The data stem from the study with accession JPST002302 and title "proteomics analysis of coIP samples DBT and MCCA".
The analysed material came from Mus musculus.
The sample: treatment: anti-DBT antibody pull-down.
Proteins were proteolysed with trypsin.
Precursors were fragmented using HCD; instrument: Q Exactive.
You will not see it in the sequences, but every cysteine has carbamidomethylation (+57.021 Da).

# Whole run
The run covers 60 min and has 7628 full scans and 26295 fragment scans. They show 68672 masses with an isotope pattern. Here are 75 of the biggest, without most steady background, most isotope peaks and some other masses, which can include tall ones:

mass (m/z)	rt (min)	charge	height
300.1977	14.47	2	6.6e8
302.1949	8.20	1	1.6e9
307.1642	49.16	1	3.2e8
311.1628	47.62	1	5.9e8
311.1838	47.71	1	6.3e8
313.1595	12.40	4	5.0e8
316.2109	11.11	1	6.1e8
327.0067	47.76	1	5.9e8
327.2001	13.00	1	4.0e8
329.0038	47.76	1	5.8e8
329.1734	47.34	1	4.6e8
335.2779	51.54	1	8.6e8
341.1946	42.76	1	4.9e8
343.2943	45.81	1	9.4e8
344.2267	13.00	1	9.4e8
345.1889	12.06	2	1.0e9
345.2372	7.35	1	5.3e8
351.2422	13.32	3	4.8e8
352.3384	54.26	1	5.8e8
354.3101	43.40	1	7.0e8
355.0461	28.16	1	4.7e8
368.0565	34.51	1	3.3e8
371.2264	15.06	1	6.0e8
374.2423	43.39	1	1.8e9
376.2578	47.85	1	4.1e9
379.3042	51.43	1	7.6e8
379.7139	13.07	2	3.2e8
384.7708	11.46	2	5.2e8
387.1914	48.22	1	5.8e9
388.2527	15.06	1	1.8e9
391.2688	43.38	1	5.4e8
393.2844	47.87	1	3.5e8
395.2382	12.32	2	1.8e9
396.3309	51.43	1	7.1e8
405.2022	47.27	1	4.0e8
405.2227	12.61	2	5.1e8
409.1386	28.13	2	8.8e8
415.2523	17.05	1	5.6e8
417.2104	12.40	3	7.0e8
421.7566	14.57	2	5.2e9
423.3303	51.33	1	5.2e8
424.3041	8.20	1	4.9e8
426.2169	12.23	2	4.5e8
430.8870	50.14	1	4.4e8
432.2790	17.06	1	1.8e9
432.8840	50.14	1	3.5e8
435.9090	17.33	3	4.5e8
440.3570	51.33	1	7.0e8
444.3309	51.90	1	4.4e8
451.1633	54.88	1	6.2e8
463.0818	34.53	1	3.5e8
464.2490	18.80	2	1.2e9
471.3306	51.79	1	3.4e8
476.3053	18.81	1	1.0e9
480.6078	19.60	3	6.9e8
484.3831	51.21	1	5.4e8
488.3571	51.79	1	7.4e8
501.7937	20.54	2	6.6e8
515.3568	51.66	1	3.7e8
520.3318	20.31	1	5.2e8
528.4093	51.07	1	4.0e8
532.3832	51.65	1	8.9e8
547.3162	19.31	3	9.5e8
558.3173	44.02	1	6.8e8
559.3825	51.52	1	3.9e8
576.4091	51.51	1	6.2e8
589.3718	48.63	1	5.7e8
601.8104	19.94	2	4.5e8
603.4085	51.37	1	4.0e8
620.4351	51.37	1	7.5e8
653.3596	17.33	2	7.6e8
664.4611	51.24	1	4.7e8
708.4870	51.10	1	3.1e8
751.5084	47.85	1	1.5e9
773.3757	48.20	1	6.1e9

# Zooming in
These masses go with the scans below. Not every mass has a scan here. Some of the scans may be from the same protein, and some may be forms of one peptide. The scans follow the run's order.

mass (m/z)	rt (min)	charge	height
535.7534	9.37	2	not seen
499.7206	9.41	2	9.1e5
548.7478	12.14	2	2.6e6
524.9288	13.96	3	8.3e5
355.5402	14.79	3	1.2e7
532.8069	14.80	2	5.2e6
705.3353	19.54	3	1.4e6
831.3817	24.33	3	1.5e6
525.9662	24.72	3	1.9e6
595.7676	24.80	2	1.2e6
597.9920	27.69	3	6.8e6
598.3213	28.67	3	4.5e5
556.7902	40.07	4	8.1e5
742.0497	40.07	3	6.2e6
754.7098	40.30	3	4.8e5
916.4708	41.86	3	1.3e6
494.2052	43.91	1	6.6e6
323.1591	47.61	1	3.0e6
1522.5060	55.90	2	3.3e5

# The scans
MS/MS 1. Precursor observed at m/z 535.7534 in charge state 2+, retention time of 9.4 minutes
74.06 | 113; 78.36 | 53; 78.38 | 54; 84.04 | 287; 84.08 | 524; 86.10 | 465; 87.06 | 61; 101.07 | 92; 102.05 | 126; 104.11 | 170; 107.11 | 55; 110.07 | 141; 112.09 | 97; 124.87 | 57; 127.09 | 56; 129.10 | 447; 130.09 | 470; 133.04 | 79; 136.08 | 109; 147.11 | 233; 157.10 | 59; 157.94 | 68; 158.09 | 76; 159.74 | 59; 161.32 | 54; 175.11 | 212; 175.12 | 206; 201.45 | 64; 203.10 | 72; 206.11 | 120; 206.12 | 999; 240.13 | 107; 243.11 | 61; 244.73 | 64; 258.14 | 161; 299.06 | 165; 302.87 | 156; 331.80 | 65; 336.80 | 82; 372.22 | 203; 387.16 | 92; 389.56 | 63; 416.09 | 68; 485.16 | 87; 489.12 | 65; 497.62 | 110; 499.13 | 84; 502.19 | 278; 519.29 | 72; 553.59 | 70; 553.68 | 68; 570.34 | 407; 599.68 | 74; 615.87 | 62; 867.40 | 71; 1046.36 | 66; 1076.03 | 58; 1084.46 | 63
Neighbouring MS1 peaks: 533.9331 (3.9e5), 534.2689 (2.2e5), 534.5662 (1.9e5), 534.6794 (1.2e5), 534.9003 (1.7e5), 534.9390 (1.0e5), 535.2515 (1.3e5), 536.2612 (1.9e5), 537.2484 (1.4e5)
Candidate: TTSTCFPQK at M+1, very strong, 98%
Explained peaks: 147.11: y1; 372.22: y3; 519.29: y4; 867.40: y7; 203.10: b2; 129.10: y1-H2O; 130.09: y1-NH3; 258.14: y2-NH3; 74.06: a1; 175.11: a2; 84.04: imm. Q-NH3; 84.08: imm. K-NH3; 101.07: imm. Q; 133.04: imm. C(cam)

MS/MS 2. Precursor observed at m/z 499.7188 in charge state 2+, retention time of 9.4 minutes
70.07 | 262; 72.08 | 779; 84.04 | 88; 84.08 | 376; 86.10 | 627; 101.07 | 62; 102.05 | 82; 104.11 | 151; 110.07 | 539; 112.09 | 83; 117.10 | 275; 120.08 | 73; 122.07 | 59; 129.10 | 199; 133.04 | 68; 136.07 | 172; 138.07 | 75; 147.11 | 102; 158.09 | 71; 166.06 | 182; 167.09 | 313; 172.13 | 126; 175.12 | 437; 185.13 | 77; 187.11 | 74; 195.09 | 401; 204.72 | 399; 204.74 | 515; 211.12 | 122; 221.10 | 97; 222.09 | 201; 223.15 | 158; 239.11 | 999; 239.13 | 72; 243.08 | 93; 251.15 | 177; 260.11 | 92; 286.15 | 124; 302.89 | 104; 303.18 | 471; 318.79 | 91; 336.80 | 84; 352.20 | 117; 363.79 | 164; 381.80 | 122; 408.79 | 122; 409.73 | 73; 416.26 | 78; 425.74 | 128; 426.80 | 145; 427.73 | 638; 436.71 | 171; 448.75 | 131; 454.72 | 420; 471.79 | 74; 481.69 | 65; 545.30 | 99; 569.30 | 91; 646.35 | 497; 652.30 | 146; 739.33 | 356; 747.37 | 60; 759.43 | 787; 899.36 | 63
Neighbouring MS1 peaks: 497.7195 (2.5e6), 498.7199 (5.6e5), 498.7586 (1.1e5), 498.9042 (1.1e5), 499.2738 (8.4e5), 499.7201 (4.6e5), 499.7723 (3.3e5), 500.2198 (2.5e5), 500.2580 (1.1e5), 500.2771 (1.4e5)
Candidate: VCSSFDQR, very strong, 99%
Explained peaks: 175.12: y1; 303.18: y2; 652.30: y5; 739.33: y6; 899.36: y7; 260.11: b2; 158.09: y1-NH3; 286.15: y2-NH3; 72.08: imm. V; 84.04: imm. Q-NH3; 101.07: imm. Q; 112.09: imm. R-NH3; 120.08: imm. F; 133.04: imm. C(cam)

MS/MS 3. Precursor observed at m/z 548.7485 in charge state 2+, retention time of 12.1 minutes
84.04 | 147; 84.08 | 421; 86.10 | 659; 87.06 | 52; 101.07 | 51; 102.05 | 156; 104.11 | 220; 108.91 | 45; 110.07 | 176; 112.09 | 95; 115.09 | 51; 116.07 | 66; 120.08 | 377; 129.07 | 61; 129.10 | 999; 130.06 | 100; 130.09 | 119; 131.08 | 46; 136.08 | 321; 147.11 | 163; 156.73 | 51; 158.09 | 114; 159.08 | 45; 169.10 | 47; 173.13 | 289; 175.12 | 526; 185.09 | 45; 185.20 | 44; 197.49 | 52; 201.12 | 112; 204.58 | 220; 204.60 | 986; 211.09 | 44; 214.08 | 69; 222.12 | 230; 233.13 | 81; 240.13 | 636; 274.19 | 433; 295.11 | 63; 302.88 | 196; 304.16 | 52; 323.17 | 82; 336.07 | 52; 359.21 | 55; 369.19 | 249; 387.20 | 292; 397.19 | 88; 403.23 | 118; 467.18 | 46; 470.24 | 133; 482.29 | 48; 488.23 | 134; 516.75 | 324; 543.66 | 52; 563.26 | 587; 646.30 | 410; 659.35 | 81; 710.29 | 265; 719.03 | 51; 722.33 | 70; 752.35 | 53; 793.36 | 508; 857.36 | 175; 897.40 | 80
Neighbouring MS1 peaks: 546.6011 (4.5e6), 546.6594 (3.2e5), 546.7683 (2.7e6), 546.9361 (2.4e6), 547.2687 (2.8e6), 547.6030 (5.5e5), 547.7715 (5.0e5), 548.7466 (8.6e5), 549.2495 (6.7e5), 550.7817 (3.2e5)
Candidate: (pyro)-QKFM(ox)CEVR, very strong, 99%
Explained peaks: 175.12: y1; 274.19: y2; 403.23: y3; 563.26: y4; 710.29: y5; 857.36: y6; 240.13: b2; 387.20: b3; 158.09: y1-NH3; 646.30: y5-CH4SO; 793.36: y6-CH4SO; 222.12: b2-H2O; 369.19: b3-H2O; 470.24: b4-CH4SO; 84.04: a1; 359.21: a3; 516.75: precursor-CH4SO^2; 84.08: imm. K-NH3; 101.07: imm. Q; 102.05: imm. E; 112.09: imm. R-NH3; 120.08: imm. F

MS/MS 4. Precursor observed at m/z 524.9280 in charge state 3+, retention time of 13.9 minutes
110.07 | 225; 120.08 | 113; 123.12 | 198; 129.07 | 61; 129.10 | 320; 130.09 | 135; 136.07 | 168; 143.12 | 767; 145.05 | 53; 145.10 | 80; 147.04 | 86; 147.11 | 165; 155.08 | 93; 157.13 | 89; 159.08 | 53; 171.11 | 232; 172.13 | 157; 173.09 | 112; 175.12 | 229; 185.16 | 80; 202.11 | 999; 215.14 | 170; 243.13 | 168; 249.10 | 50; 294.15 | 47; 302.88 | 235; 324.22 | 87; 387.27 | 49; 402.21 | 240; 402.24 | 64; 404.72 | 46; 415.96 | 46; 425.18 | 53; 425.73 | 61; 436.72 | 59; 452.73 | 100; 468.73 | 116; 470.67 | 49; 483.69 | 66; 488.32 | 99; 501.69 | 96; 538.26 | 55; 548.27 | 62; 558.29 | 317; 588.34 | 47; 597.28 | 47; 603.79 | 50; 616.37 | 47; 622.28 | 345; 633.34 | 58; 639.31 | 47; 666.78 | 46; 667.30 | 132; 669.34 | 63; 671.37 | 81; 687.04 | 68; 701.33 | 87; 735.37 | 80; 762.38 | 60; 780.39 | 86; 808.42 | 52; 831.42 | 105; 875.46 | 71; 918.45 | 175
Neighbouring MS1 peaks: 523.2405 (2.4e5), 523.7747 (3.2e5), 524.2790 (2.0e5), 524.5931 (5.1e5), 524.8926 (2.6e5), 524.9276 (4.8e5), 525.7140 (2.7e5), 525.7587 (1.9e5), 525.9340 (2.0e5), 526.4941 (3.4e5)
Candidate: AVLESAEHLPGSSM(ox)K at M+1, strong, 85% / AVLESAEHLP(ox)GSSMK at M+1, very weak, 5%
Explained peaks for the leading candidate: 147.11: y1; 294.15: y2; 622.28: y6; 735.37: y7; 436.72: y8^2; 701.33: y13^2; 171.11: b2; 129.10: y1-H2O; 130.09: y1-NH3; 558.29: y6-CH4SO; 671.37: y7-CH4SO; 808.42: y8-CH4SO; 404.72: y8-CH4SO^2; 669.34: y13-CH4SO^2; 143.12: a2; 425.18: int. SAEH; 110.07: imm. H

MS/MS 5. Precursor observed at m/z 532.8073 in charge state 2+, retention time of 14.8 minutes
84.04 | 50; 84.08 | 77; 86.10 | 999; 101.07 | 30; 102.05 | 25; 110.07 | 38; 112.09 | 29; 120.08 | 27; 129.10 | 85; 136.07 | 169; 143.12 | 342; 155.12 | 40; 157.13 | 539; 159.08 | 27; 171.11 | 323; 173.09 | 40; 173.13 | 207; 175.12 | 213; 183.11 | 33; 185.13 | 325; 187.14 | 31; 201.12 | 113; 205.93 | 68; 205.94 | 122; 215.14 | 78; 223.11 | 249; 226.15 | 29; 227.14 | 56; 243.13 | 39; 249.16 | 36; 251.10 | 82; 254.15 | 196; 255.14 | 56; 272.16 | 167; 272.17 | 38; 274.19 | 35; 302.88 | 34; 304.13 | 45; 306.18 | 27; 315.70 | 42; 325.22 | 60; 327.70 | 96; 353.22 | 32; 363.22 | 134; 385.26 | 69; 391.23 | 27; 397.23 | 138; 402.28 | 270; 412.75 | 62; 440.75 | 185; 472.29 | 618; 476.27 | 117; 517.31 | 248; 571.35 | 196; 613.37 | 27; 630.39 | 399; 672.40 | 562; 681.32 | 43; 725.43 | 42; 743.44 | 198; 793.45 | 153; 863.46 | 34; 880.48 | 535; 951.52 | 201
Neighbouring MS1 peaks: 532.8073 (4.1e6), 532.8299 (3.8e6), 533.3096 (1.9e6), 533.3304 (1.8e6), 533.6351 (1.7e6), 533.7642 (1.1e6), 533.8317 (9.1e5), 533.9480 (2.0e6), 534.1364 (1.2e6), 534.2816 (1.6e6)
Candidate: LASYLDKVR, very strong, 99%
Explained peaks: 175.12: y1; 274.19: y2; 402.28: y3; 517.31: y4; 630.39: y5; 315.70: y5^2; 793.45: y6; 397.23: y6^2; 880.48: y7; 440.75: y7^2; 951.52: y8; 476.27: y8^2; 185.13: b2; 272.16: b3; 385.26: y3-NH3; 613.37: y5-NH3; 863.46: y7-NH3; 254.15: b3-H2O; 157.13: a2; 159.08: int. AS; 223.11: int. SY-CO; 251.10: int. SY; 84.08: imm. K-NH3; 86.10: imm. L/I; 112.09: imm. R-NH3; 136.07: imm. Y

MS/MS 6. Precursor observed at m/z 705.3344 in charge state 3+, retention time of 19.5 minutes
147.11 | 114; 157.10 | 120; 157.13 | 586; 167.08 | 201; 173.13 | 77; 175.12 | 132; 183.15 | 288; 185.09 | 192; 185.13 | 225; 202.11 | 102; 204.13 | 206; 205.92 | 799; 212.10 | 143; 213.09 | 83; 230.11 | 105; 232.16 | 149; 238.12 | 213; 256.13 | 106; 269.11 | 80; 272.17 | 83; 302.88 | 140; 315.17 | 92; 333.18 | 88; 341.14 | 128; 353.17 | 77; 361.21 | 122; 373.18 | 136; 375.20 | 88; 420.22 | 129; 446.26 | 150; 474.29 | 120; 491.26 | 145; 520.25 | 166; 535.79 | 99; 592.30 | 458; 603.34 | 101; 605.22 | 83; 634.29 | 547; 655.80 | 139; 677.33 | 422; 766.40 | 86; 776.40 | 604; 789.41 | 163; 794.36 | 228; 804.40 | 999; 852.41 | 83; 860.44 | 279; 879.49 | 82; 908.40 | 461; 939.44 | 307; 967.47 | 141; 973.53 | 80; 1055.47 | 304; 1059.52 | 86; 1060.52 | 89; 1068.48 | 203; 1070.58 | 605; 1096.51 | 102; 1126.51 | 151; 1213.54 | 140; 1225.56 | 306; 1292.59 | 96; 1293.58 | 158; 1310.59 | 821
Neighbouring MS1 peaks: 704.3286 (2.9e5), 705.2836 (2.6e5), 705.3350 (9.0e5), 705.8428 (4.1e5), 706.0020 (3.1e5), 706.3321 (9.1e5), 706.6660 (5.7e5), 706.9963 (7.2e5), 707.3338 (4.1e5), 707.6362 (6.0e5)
Candidate: RTDFNAVPSAFNSDTASASR, very strong, 99%
Explained peaks: 175.12: y1; 420.22: y4; 491.26: y5; 592.30: y6; 794.36: y8; 908.40: y9; 1055.47: y10; 1126.51: y11; 1213.54: y12; 1310.59: y13; 655.80: y13^2; 373.18: b3; 520.25: b4; 634.29: b5; 353.17: b6^2; 804.40: b7; 1059.52: b10; 1292.59: y13-H2O; 776.40: a7; 212.10: int. ASA-H2O; 230.11: int. ASA; 238.12: int. PSA-H2O; 256.13: int. PSA; 1060.52: b10 13C

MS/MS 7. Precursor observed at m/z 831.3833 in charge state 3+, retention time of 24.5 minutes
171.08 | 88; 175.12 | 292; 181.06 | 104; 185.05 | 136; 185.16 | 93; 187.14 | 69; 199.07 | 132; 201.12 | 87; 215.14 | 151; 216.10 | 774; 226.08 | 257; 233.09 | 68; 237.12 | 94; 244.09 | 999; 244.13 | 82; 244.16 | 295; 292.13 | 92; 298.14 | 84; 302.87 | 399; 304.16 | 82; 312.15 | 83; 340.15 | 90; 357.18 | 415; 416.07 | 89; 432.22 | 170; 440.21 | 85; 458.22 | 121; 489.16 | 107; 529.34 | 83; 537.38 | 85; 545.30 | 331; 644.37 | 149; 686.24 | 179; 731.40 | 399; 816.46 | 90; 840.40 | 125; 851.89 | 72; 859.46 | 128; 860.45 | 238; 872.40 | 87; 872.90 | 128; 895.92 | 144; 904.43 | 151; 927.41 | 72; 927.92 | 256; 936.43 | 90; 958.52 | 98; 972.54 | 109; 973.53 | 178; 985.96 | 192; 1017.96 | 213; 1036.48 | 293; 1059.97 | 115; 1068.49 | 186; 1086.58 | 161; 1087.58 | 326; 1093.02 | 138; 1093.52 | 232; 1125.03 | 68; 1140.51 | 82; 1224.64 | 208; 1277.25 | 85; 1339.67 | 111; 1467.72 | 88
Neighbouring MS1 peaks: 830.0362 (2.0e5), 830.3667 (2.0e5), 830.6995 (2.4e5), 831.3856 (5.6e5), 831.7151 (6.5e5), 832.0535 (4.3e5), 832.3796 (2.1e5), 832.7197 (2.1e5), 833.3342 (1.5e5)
Candidate: NELTYQM(ox)EQDHNLQ(deam)SVLQER, weak, 60% / NELTYQM(ox)EQDHN(deam)LQSVLQER, weak, 40%
Explained peaks for the leading candidate: 175.12: y1; 304.16: y2; 432.22: y3; 545.30: y4; 644.37: y5; 731.40: y6; 860.45: y7; 973.53: y8; 1087.58: y9; 1224.64: y10; 1339.67: y11; 1467.72: y12; 872.40: y14^2; 936.43: y15^2; 1017.96: y16^2; 1068.49: y17^2; 1125.03: y18^2; 244.09: b2; 357.18: b3; 458.22: b4; 840.40: y14-CH4SO^2; 904.43: y15-CH4SO^2; 927.41: y15-H2O^2; 927.92: y15-NH3^2; 985.96: y16-CH4SO^2; 1036.48: y17-CH4SO^2; 1059.97: y17-NH3^2; 1093.02: y18-CH4SO^2; 226.08: b2-H2O; 340.15: b3-NH3; 440.21: b4-H2O; 216.10: a2; 187.14: int. LT-CO; 215.14: int. LT; 292.13: int. YQ; 872.90: y14^2 13C; 1093.52: y18-CH4SO^2 13C

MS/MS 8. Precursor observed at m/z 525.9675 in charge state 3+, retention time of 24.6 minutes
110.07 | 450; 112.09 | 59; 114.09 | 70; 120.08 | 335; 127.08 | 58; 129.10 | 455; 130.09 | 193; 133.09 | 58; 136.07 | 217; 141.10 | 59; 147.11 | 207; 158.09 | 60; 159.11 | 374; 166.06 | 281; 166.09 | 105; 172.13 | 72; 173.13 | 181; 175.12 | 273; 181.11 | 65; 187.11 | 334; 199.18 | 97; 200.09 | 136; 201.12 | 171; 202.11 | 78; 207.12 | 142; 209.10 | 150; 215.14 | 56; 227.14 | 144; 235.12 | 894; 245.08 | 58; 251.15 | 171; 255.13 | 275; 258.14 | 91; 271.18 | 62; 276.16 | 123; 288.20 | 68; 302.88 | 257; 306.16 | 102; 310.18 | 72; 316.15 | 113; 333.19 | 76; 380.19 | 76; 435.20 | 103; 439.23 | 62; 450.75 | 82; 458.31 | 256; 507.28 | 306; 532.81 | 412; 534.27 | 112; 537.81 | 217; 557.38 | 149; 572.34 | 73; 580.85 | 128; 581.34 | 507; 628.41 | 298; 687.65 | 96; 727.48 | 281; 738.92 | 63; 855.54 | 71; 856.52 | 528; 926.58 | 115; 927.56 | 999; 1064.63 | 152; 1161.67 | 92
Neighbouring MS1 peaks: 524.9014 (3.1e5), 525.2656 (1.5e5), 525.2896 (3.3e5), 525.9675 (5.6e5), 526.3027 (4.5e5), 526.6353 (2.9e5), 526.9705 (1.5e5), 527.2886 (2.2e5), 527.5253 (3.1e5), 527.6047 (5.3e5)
Candidate: no reliable match
Seems to contain ions of: VSLDPHAQVAVGILR (3+, m/z 525.64): 175.12: y1; 187.11: b2; 288.20: y2; 458.31: y4; 557.38: y5; 628.41: y6; 727.48: y7; 855.54: y8; 926.58: y9

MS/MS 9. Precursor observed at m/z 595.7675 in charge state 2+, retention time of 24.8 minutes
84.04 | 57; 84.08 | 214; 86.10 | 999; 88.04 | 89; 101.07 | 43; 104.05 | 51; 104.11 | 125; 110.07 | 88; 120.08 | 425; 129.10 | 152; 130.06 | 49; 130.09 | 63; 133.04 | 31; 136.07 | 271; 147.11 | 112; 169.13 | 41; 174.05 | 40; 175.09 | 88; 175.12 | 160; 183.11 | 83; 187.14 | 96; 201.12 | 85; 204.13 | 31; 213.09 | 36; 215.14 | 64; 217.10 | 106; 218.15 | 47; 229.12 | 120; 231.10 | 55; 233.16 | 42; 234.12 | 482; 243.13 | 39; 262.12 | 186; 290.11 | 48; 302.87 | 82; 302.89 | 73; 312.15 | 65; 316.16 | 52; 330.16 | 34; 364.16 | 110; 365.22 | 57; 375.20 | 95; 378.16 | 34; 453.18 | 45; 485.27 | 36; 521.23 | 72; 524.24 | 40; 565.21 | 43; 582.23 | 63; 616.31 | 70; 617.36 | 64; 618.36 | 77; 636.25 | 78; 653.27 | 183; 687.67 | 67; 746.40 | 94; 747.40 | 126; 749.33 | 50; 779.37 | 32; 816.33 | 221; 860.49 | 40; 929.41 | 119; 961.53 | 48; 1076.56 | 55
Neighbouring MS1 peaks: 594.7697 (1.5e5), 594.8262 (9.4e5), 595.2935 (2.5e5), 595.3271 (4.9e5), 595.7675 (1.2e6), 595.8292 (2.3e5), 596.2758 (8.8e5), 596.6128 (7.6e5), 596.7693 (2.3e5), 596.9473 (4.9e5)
Candidate: NFLYAW(diox)CGK, strong, 90%
Explained peaks: 147.11: y1; 204.13: y2; 364.16: y3; 582.23: y4; 653.27: y5; 816.33: y6; 929.41: y7; 262.12: b2; 375.20: b3; 129.10: y1-H2O; 130.09: y1-NH3; 565.21: y4-NH3; 234.12: a2; 290.11: int. AW(diox); 453.18: int. YAW(diox); 84.08: imm. K-NH3; 86.10: imm. L/I; 120.08: imm. F; 133.04: imm. C(cam); 136.07: imm. Y

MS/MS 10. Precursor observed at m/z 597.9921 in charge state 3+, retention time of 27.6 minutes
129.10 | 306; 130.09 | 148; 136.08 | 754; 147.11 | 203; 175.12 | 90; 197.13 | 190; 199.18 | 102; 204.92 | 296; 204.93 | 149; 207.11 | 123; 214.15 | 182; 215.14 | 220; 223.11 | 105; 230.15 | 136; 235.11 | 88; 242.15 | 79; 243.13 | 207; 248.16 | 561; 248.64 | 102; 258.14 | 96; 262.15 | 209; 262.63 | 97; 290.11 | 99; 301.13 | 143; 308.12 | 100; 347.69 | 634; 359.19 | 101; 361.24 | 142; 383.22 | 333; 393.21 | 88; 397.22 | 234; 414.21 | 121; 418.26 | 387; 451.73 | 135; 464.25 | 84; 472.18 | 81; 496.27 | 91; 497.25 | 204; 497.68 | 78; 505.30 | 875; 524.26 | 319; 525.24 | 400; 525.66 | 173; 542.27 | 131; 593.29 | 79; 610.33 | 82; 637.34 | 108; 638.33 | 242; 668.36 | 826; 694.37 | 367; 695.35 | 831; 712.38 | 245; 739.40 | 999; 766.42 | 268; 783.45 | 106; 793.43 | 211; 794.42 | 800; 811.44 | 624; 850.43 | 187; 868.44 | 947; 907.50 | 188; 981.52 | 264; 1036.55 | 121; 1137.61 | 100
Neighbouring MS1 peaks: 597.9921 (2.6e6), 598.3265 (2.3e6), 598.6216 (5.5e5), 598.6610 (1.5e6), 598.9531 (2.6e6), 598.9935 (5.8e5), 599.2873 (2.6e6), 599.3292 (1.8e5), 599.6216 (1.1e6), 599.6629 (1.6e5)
Candidate: QLYHLGVIEAYSGLTK, very strong, 99%
Explained peaks: 147.11: y1; 248.16: y2; 361.24: y3; 418.26: y4; 505.30: y5; 668.36: y6; 739.40: y7; 868.44: y8; 981.52: y9; 1137.61: y11; 242.15: b2; 542.27: b4; 712.38: b6; 811.44: b7; 129.10: y1-H2O; 130.09: y1-NH3; 230.15: y2-H2O; 850.43: y8-H2O; 524.26: b4-H2O; 525.24: b4-NH3; 262.63: b4-H2O^2; 637.34: b5-H2O; 638.33: b5-NH3; 694.37: b6-H2O; 695.35: b6-NH3; 347.69: b6-H2O^2; 793.43: b7-H2O; 794.42: b7-NH3; 397.22: b7-H2O^2; 907.50: b8-NH3; 1036.55: b9-NH3; 214.15: a2; 783.45: a7; 197.13: int. LT-H2O; 207.11: int. AY-CO; 215.14: int. LT; 235.11: int. AY; 243.13: int. IE; 258.14: int. SGL; 290.11: int. YSG-H2O; 301.13: int. YH; 308.12: int. YSG; 359.19: int. SGLT; 414.21: int. LYH; 136.08: imm. Y

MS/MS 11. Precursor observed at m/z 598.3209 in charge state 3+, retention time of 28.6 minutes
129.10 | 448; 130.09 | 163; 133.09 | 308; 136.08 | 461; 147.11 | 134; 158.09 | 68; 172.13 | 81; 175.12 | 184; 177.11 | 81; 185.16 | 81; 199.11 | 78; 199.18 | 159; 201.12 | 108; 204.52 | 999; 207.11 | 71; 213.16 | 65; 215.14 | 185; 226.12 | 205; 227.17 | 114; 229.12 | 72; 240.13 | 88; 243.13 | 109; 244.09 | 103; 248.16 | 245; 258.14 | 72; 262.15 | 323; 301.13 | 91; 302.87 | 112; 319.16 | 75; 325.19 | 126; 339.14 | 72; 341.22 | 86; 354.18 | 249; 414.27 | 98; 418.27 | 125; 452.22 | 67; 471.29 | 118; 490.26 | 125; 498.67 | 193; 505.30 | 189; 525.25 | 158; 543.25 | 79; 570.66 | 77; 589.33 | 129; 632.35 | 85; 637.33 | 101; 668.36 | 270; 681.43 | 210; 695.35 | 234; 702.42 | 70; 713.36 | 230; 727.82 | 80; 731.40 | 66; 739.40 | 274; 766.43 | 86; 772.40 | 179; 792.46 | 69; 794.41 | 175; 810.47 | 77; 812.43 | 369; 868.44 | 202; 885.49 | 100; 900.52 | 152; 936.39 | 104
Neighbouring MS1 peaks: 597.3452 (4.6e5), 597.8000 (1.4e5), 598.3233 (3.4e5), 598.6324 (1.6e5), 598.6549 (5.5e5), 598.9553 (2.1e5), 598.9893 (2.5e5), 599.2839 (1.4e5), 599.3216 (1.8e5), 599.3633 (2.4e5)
Relative to scan 10, this peptide measures about 0.99 Da heavier. The peaks in common include that scan's y1, y2, y4, y5, y6, y7 and y8. Moved by the same mass: scan 10's b2 to 243.13, b4 to 543.25, b6 to 713.36, b7 to 812.43.
Candidate: Q(deam)LYHLGVIEAYSGLTK, very strong, 99%
Explained peaks: 147.11: y1; 248.16: y2; 418.27: y4; 505.30: y5; 668.36: y6; 739.40: y7; 868.44: y8; 243.13: b2; 543.25: b4; 713.36: b6; 812.43: b7; 129.10: y1-H2O; 130.09: y1-NH3; 201.12: y4-NH3^2; 525.25: b4-H2O; 695.35: b6-H2O; 794.41: b7-H2O; 215.14: a2; 240.13: int. SGL-H2O; 258.14: int. SGL; 136.08: imm. Y

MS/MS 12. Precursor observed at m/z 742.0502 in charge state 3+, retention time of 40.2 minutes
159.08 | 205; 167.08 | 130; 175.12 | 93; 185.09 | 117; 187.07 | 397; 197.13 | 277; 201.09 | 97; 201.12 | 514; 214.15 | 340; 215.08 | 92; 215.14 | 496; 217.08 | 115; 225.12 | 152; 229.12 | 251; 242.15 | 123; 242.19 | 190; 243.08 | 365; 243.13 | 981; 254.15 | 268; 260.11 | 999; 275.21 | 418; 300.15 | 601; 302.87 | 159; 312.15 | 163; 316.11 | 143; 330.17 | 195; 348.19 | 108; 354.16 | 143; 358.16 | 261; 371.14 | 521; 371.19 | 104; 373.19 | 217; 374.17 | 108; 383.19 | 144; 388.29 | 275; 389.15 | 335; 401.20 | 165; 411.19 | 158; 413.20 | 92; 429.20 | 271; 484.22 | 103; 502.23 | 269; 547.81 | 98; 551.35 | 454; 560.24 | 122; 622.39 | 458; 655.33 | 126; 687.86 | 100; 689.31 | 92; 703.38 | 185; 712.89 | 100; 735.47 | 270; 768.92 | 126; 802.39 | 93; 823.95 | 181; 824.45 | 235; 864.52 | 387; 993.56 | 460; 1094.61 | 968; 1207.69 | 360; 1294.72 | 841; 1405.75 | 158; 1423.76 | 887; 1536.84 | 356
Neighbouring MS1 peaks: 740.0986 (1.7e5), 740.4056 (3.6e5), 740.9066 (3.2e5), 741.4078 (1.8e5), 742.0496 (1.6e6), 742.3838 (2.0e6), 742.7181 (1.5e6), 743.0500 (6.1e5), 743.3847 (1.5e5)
Candidate: ADLEMQIESLTEELAYLKK, very strong, 99%
Explained peaks: 275.21: y2; 388.29: y3; 551.35: y4; 622.39: y5; 735.47: y6; 864.52: y7; 993.56: y8; 1094.61: y9; 547.81: y9^2; 1207.69: y10; 1294.72: y11; 1423.76: y12; 1536.84: y13; 768.92: y13^2; 187.07: b2; 300.15: b3; 429.20: b4; 560.24: b5; 1405.75: y12-H2O; 703.38: y12-H2O^2; 823.95: y14-H2O^2; 824.45: y14-NH3^2; 411.19: b4-H2O; 159.08: a2; 401.20: a4; 197.13: int. LT-H2O; 201.12: int. SL; 214.15: int. QI-CO; 215.14: int. LT; 217.08: int. ES; 225.12: int. LE-H2O; 229.12: int. DL; 242.15: int. QI; 242.19: int. LK; 243.13: int. LE; 260.11: int. MQ; 312.15: int. IES-H2O; 330.17: int. IES; 348.19: int. LAY; 358.16: int. DLE; 371.14: int. EMQ-H2O; 371.19: int. QIE; 373.19: int. MQI; 374.17: int. LEM; 389.15: int. EMQ; 502.23: int. LEMQ

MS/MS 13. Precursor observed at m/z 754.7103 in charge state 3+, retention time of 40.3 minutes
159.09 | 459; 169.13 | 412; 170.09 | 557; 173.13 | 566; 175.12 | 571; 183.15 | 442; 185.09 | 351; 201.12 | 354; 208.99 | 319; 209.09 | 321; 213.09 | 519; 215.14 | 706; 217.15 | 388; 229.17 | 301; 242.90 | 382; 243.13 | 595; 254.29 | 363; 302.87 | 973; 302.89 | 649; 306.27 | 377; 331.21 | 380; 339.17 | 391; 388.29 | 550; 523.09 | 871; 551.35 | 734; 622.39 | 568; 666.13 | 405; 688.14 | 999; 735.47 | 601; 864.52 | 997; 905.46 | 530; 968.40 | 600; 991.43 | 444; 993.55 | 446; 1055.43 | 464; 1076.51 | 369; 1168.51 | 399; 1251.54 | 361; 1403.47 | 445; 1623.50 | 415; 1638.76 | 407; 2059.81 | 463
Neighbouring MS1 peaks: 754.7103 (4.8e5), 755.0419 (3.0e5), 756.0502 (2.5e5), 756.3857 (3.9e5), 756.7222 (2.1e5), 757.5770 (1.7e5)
Relative to scan 12, this peptide measures about 37.98 Da heavier. Recurring here: scan 12's y3, y4, y5, y6, y7 and y8.
Candidate: ADLEM(ox)QIESLTEELAYLKK, carrying a sodium ion in place of a proton (+21.982 Da) at an undetermined site, strong, 90%
Explained peaks: 388.29: y3; 551.35: y4; 622.39: y5; 735.47: y6; 864.52: y7; 993.55: y8; 968.40: b8; 1055.43: b9; 1168.51: b10; 991.43: b9-CH4SO; 1251.54: b11-H2O

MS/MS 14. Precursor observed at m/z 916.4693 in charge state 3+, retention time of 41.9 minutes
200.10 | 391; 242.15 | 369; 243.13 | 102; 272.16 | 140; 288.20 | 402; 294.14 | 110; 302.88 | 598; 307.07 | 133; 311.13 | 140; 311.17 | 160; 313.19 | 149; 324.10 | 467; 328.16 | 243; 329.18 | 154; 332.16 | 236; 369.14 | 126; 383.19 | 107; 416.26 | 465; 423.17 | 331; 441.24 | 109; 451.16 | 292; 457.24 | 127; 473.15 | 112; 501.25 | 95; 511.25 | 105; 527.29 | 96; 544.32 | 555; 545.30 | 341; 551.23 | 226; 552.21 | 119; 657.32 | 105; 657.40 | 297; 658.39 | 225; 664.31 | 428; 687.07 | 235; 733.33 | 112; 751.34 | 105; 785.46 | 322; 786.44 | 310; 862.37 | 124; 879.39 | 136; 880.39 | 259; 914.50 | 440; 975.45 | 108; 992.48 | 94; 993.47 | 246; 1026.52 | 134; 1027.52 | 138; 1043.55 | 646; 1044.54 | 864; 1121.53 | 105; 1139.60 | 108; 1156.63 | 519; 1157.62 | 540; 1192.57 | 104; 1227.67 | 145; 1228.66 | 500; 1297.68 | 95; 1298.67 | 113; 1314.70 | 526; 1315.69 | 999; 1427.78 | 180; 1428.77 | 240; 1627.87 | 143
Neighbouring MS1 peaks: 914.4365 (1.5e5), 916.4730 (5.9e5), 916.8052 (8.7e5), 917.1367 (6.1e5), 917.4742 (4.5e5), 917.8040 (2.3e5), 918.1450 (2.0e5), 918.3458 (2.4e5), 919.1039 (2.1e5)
Candidate: YCVQLSQ(deam)IQAQISALEEQLQQIR, moderate, 75% / YCVQLSQIQ(deam)AQISALEEQLQQIR, very weak, 10% / YCVQLSQIQAQ(deam)ISALEEQLQQIR, very weak, 10%
Explained peaks for the leading candidate: 288.20: y2; 416.26: y3; 544.32: y4; 657.40: y5; 785.46: y6; 914.50: y7; 1043.55: y8; 1156.63: y9; 1227.67: y10; 1314.70: y11; 1427.78: y12; 324.10: b2; 423.17: b3; 551.23: b4; 664.31: b5; 751.34: b6; 880.39: b7; 993.47: b8; 1121.53: b9; 1192.57: b10; 527.29: y4-NH3; 1026.52: y8-NH3; 1139.60: y9-NH3; 1297.68: y11-NH3; 733.33: b6-H2O; 862.37: b7-H2O; 975.45: b8-H2O; 200.10: int. QA; 242.15: int. QL; 243.13: int. Q(deam)I; 272.16: int. ISA; 311.17: int. QLS-H2O; 313.19: int. IQA; 328.16: int. QAQ; 329.18: int. QLS; 441.24: int. IQAQ; 501.25: int. CVQL; 1027.52: y8-NH3 13C

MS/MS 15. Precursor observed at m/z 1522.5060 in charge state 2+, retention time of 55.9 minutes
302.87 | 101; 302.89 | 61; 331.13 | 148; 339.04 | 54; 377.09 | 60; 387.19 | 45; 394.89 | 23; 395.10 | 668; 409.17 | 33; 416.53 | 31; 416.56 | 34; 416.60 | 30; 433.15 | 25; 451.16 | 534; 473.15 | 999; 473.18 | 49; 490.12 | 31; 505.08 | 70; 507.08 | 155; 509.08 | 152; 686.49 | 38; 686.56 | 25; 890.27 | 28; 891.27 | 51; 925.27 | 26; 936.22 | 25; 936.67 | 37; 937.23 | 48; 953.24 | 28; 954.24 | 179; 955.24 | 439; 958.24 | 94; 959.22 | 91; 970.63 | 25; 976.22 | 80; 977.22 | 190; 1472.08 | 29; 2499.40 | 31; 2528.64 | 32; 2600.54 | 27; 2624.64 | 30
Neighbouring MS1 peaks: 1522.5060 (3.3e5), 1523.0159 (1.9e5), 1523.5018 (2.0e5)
Candidate: unassigned

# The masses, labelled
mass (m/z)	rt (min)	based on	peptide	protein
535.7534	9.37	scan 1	TTSTCFPQK at M+1	Ppp1r3a
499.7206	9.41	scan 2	VCSSFDQR	Ppp1r3a
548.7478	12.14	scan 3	(pyro)-QKFM(ox)CEVR	Dhx9
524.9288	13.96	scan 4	AVLESAEHLPGSSM(ox)K at M+1 (site uncertain)	Ppp1r3a
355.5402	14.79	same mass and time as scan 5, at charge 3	LASYLDKVR	KRT10 of Homo sapiens (or a close relative), a contaminant
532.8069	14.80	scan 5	LASYLDKVR	KRT10 of Homo sapiens (or a close relative), a contaminant
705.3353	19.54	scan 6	RTDFNAVPSAFNSDTASASR	Ppp1r3a
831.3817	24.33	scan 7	NELTYQM(ox)EQDHNLQ(deam)SVLQER (site uncertain)	Dhx9
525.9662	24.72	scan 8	unknown	-
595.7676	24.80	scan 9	NFLYAW(diox)CGK	Dhx9
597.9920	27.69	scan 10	QLYHLGVIEAYSGLTK	Dhx9
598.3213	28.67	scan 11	Q(deam)LYHLGVIEAYSGLTK	Dhx9
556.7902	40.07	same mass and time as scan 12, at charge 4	ADLEMQIESLTEELAYLKK	KRT10 of Homo sapiens (or a close relative), a contaminant
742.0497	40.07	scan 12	ADLEMQIESLTEELAYLKK	KRT10 of Homo sapiens (or a close relative), a contaminant
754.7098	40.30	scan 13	ADLEM(ox)QIESLTEELAYLKK plus a sodium ion in place of a proton (+21.982 Da), site not determined	KRT10 of Homo sapiens (or a close relative), a contaminant
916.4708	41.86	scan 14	YCVQLSQ(deam)IQAQISALEEQLQQIR (site uncertain)	KRT10 of Homo sapiens (or a close relative), a contaminant
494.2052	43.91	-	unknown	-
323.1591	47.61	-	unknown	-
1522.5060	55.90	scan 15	unknown	-

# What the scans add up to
- Scans 1, 2, 4 and 6: 4 peptides of Protein phosphatase 1 regulatory subunit 3A (Ppp1r3a, Q99MR9). These scans cover residues 130-144, 448-455, 799-807 and 868-887 of its 1089 residues.
- Scans 3, 7, 9, 10 and 11: 4 peptides of ATP-dependent RNA helicase A (Dhx9, O70133). These scans cover residues 6-14, 32-39, 251-266 and 368-387 of its 1380 residues.
- Scans 5, 12, 13 and 14: 3 peptides of Keratin, type I cytoskeletal 10 (KRT10, P13645, Homo sapiens), a common contaminant. These scans cover residues 157-165, 267-285 and 400-422 of its 584 residues. 1 of the peptides could also come from a close relative.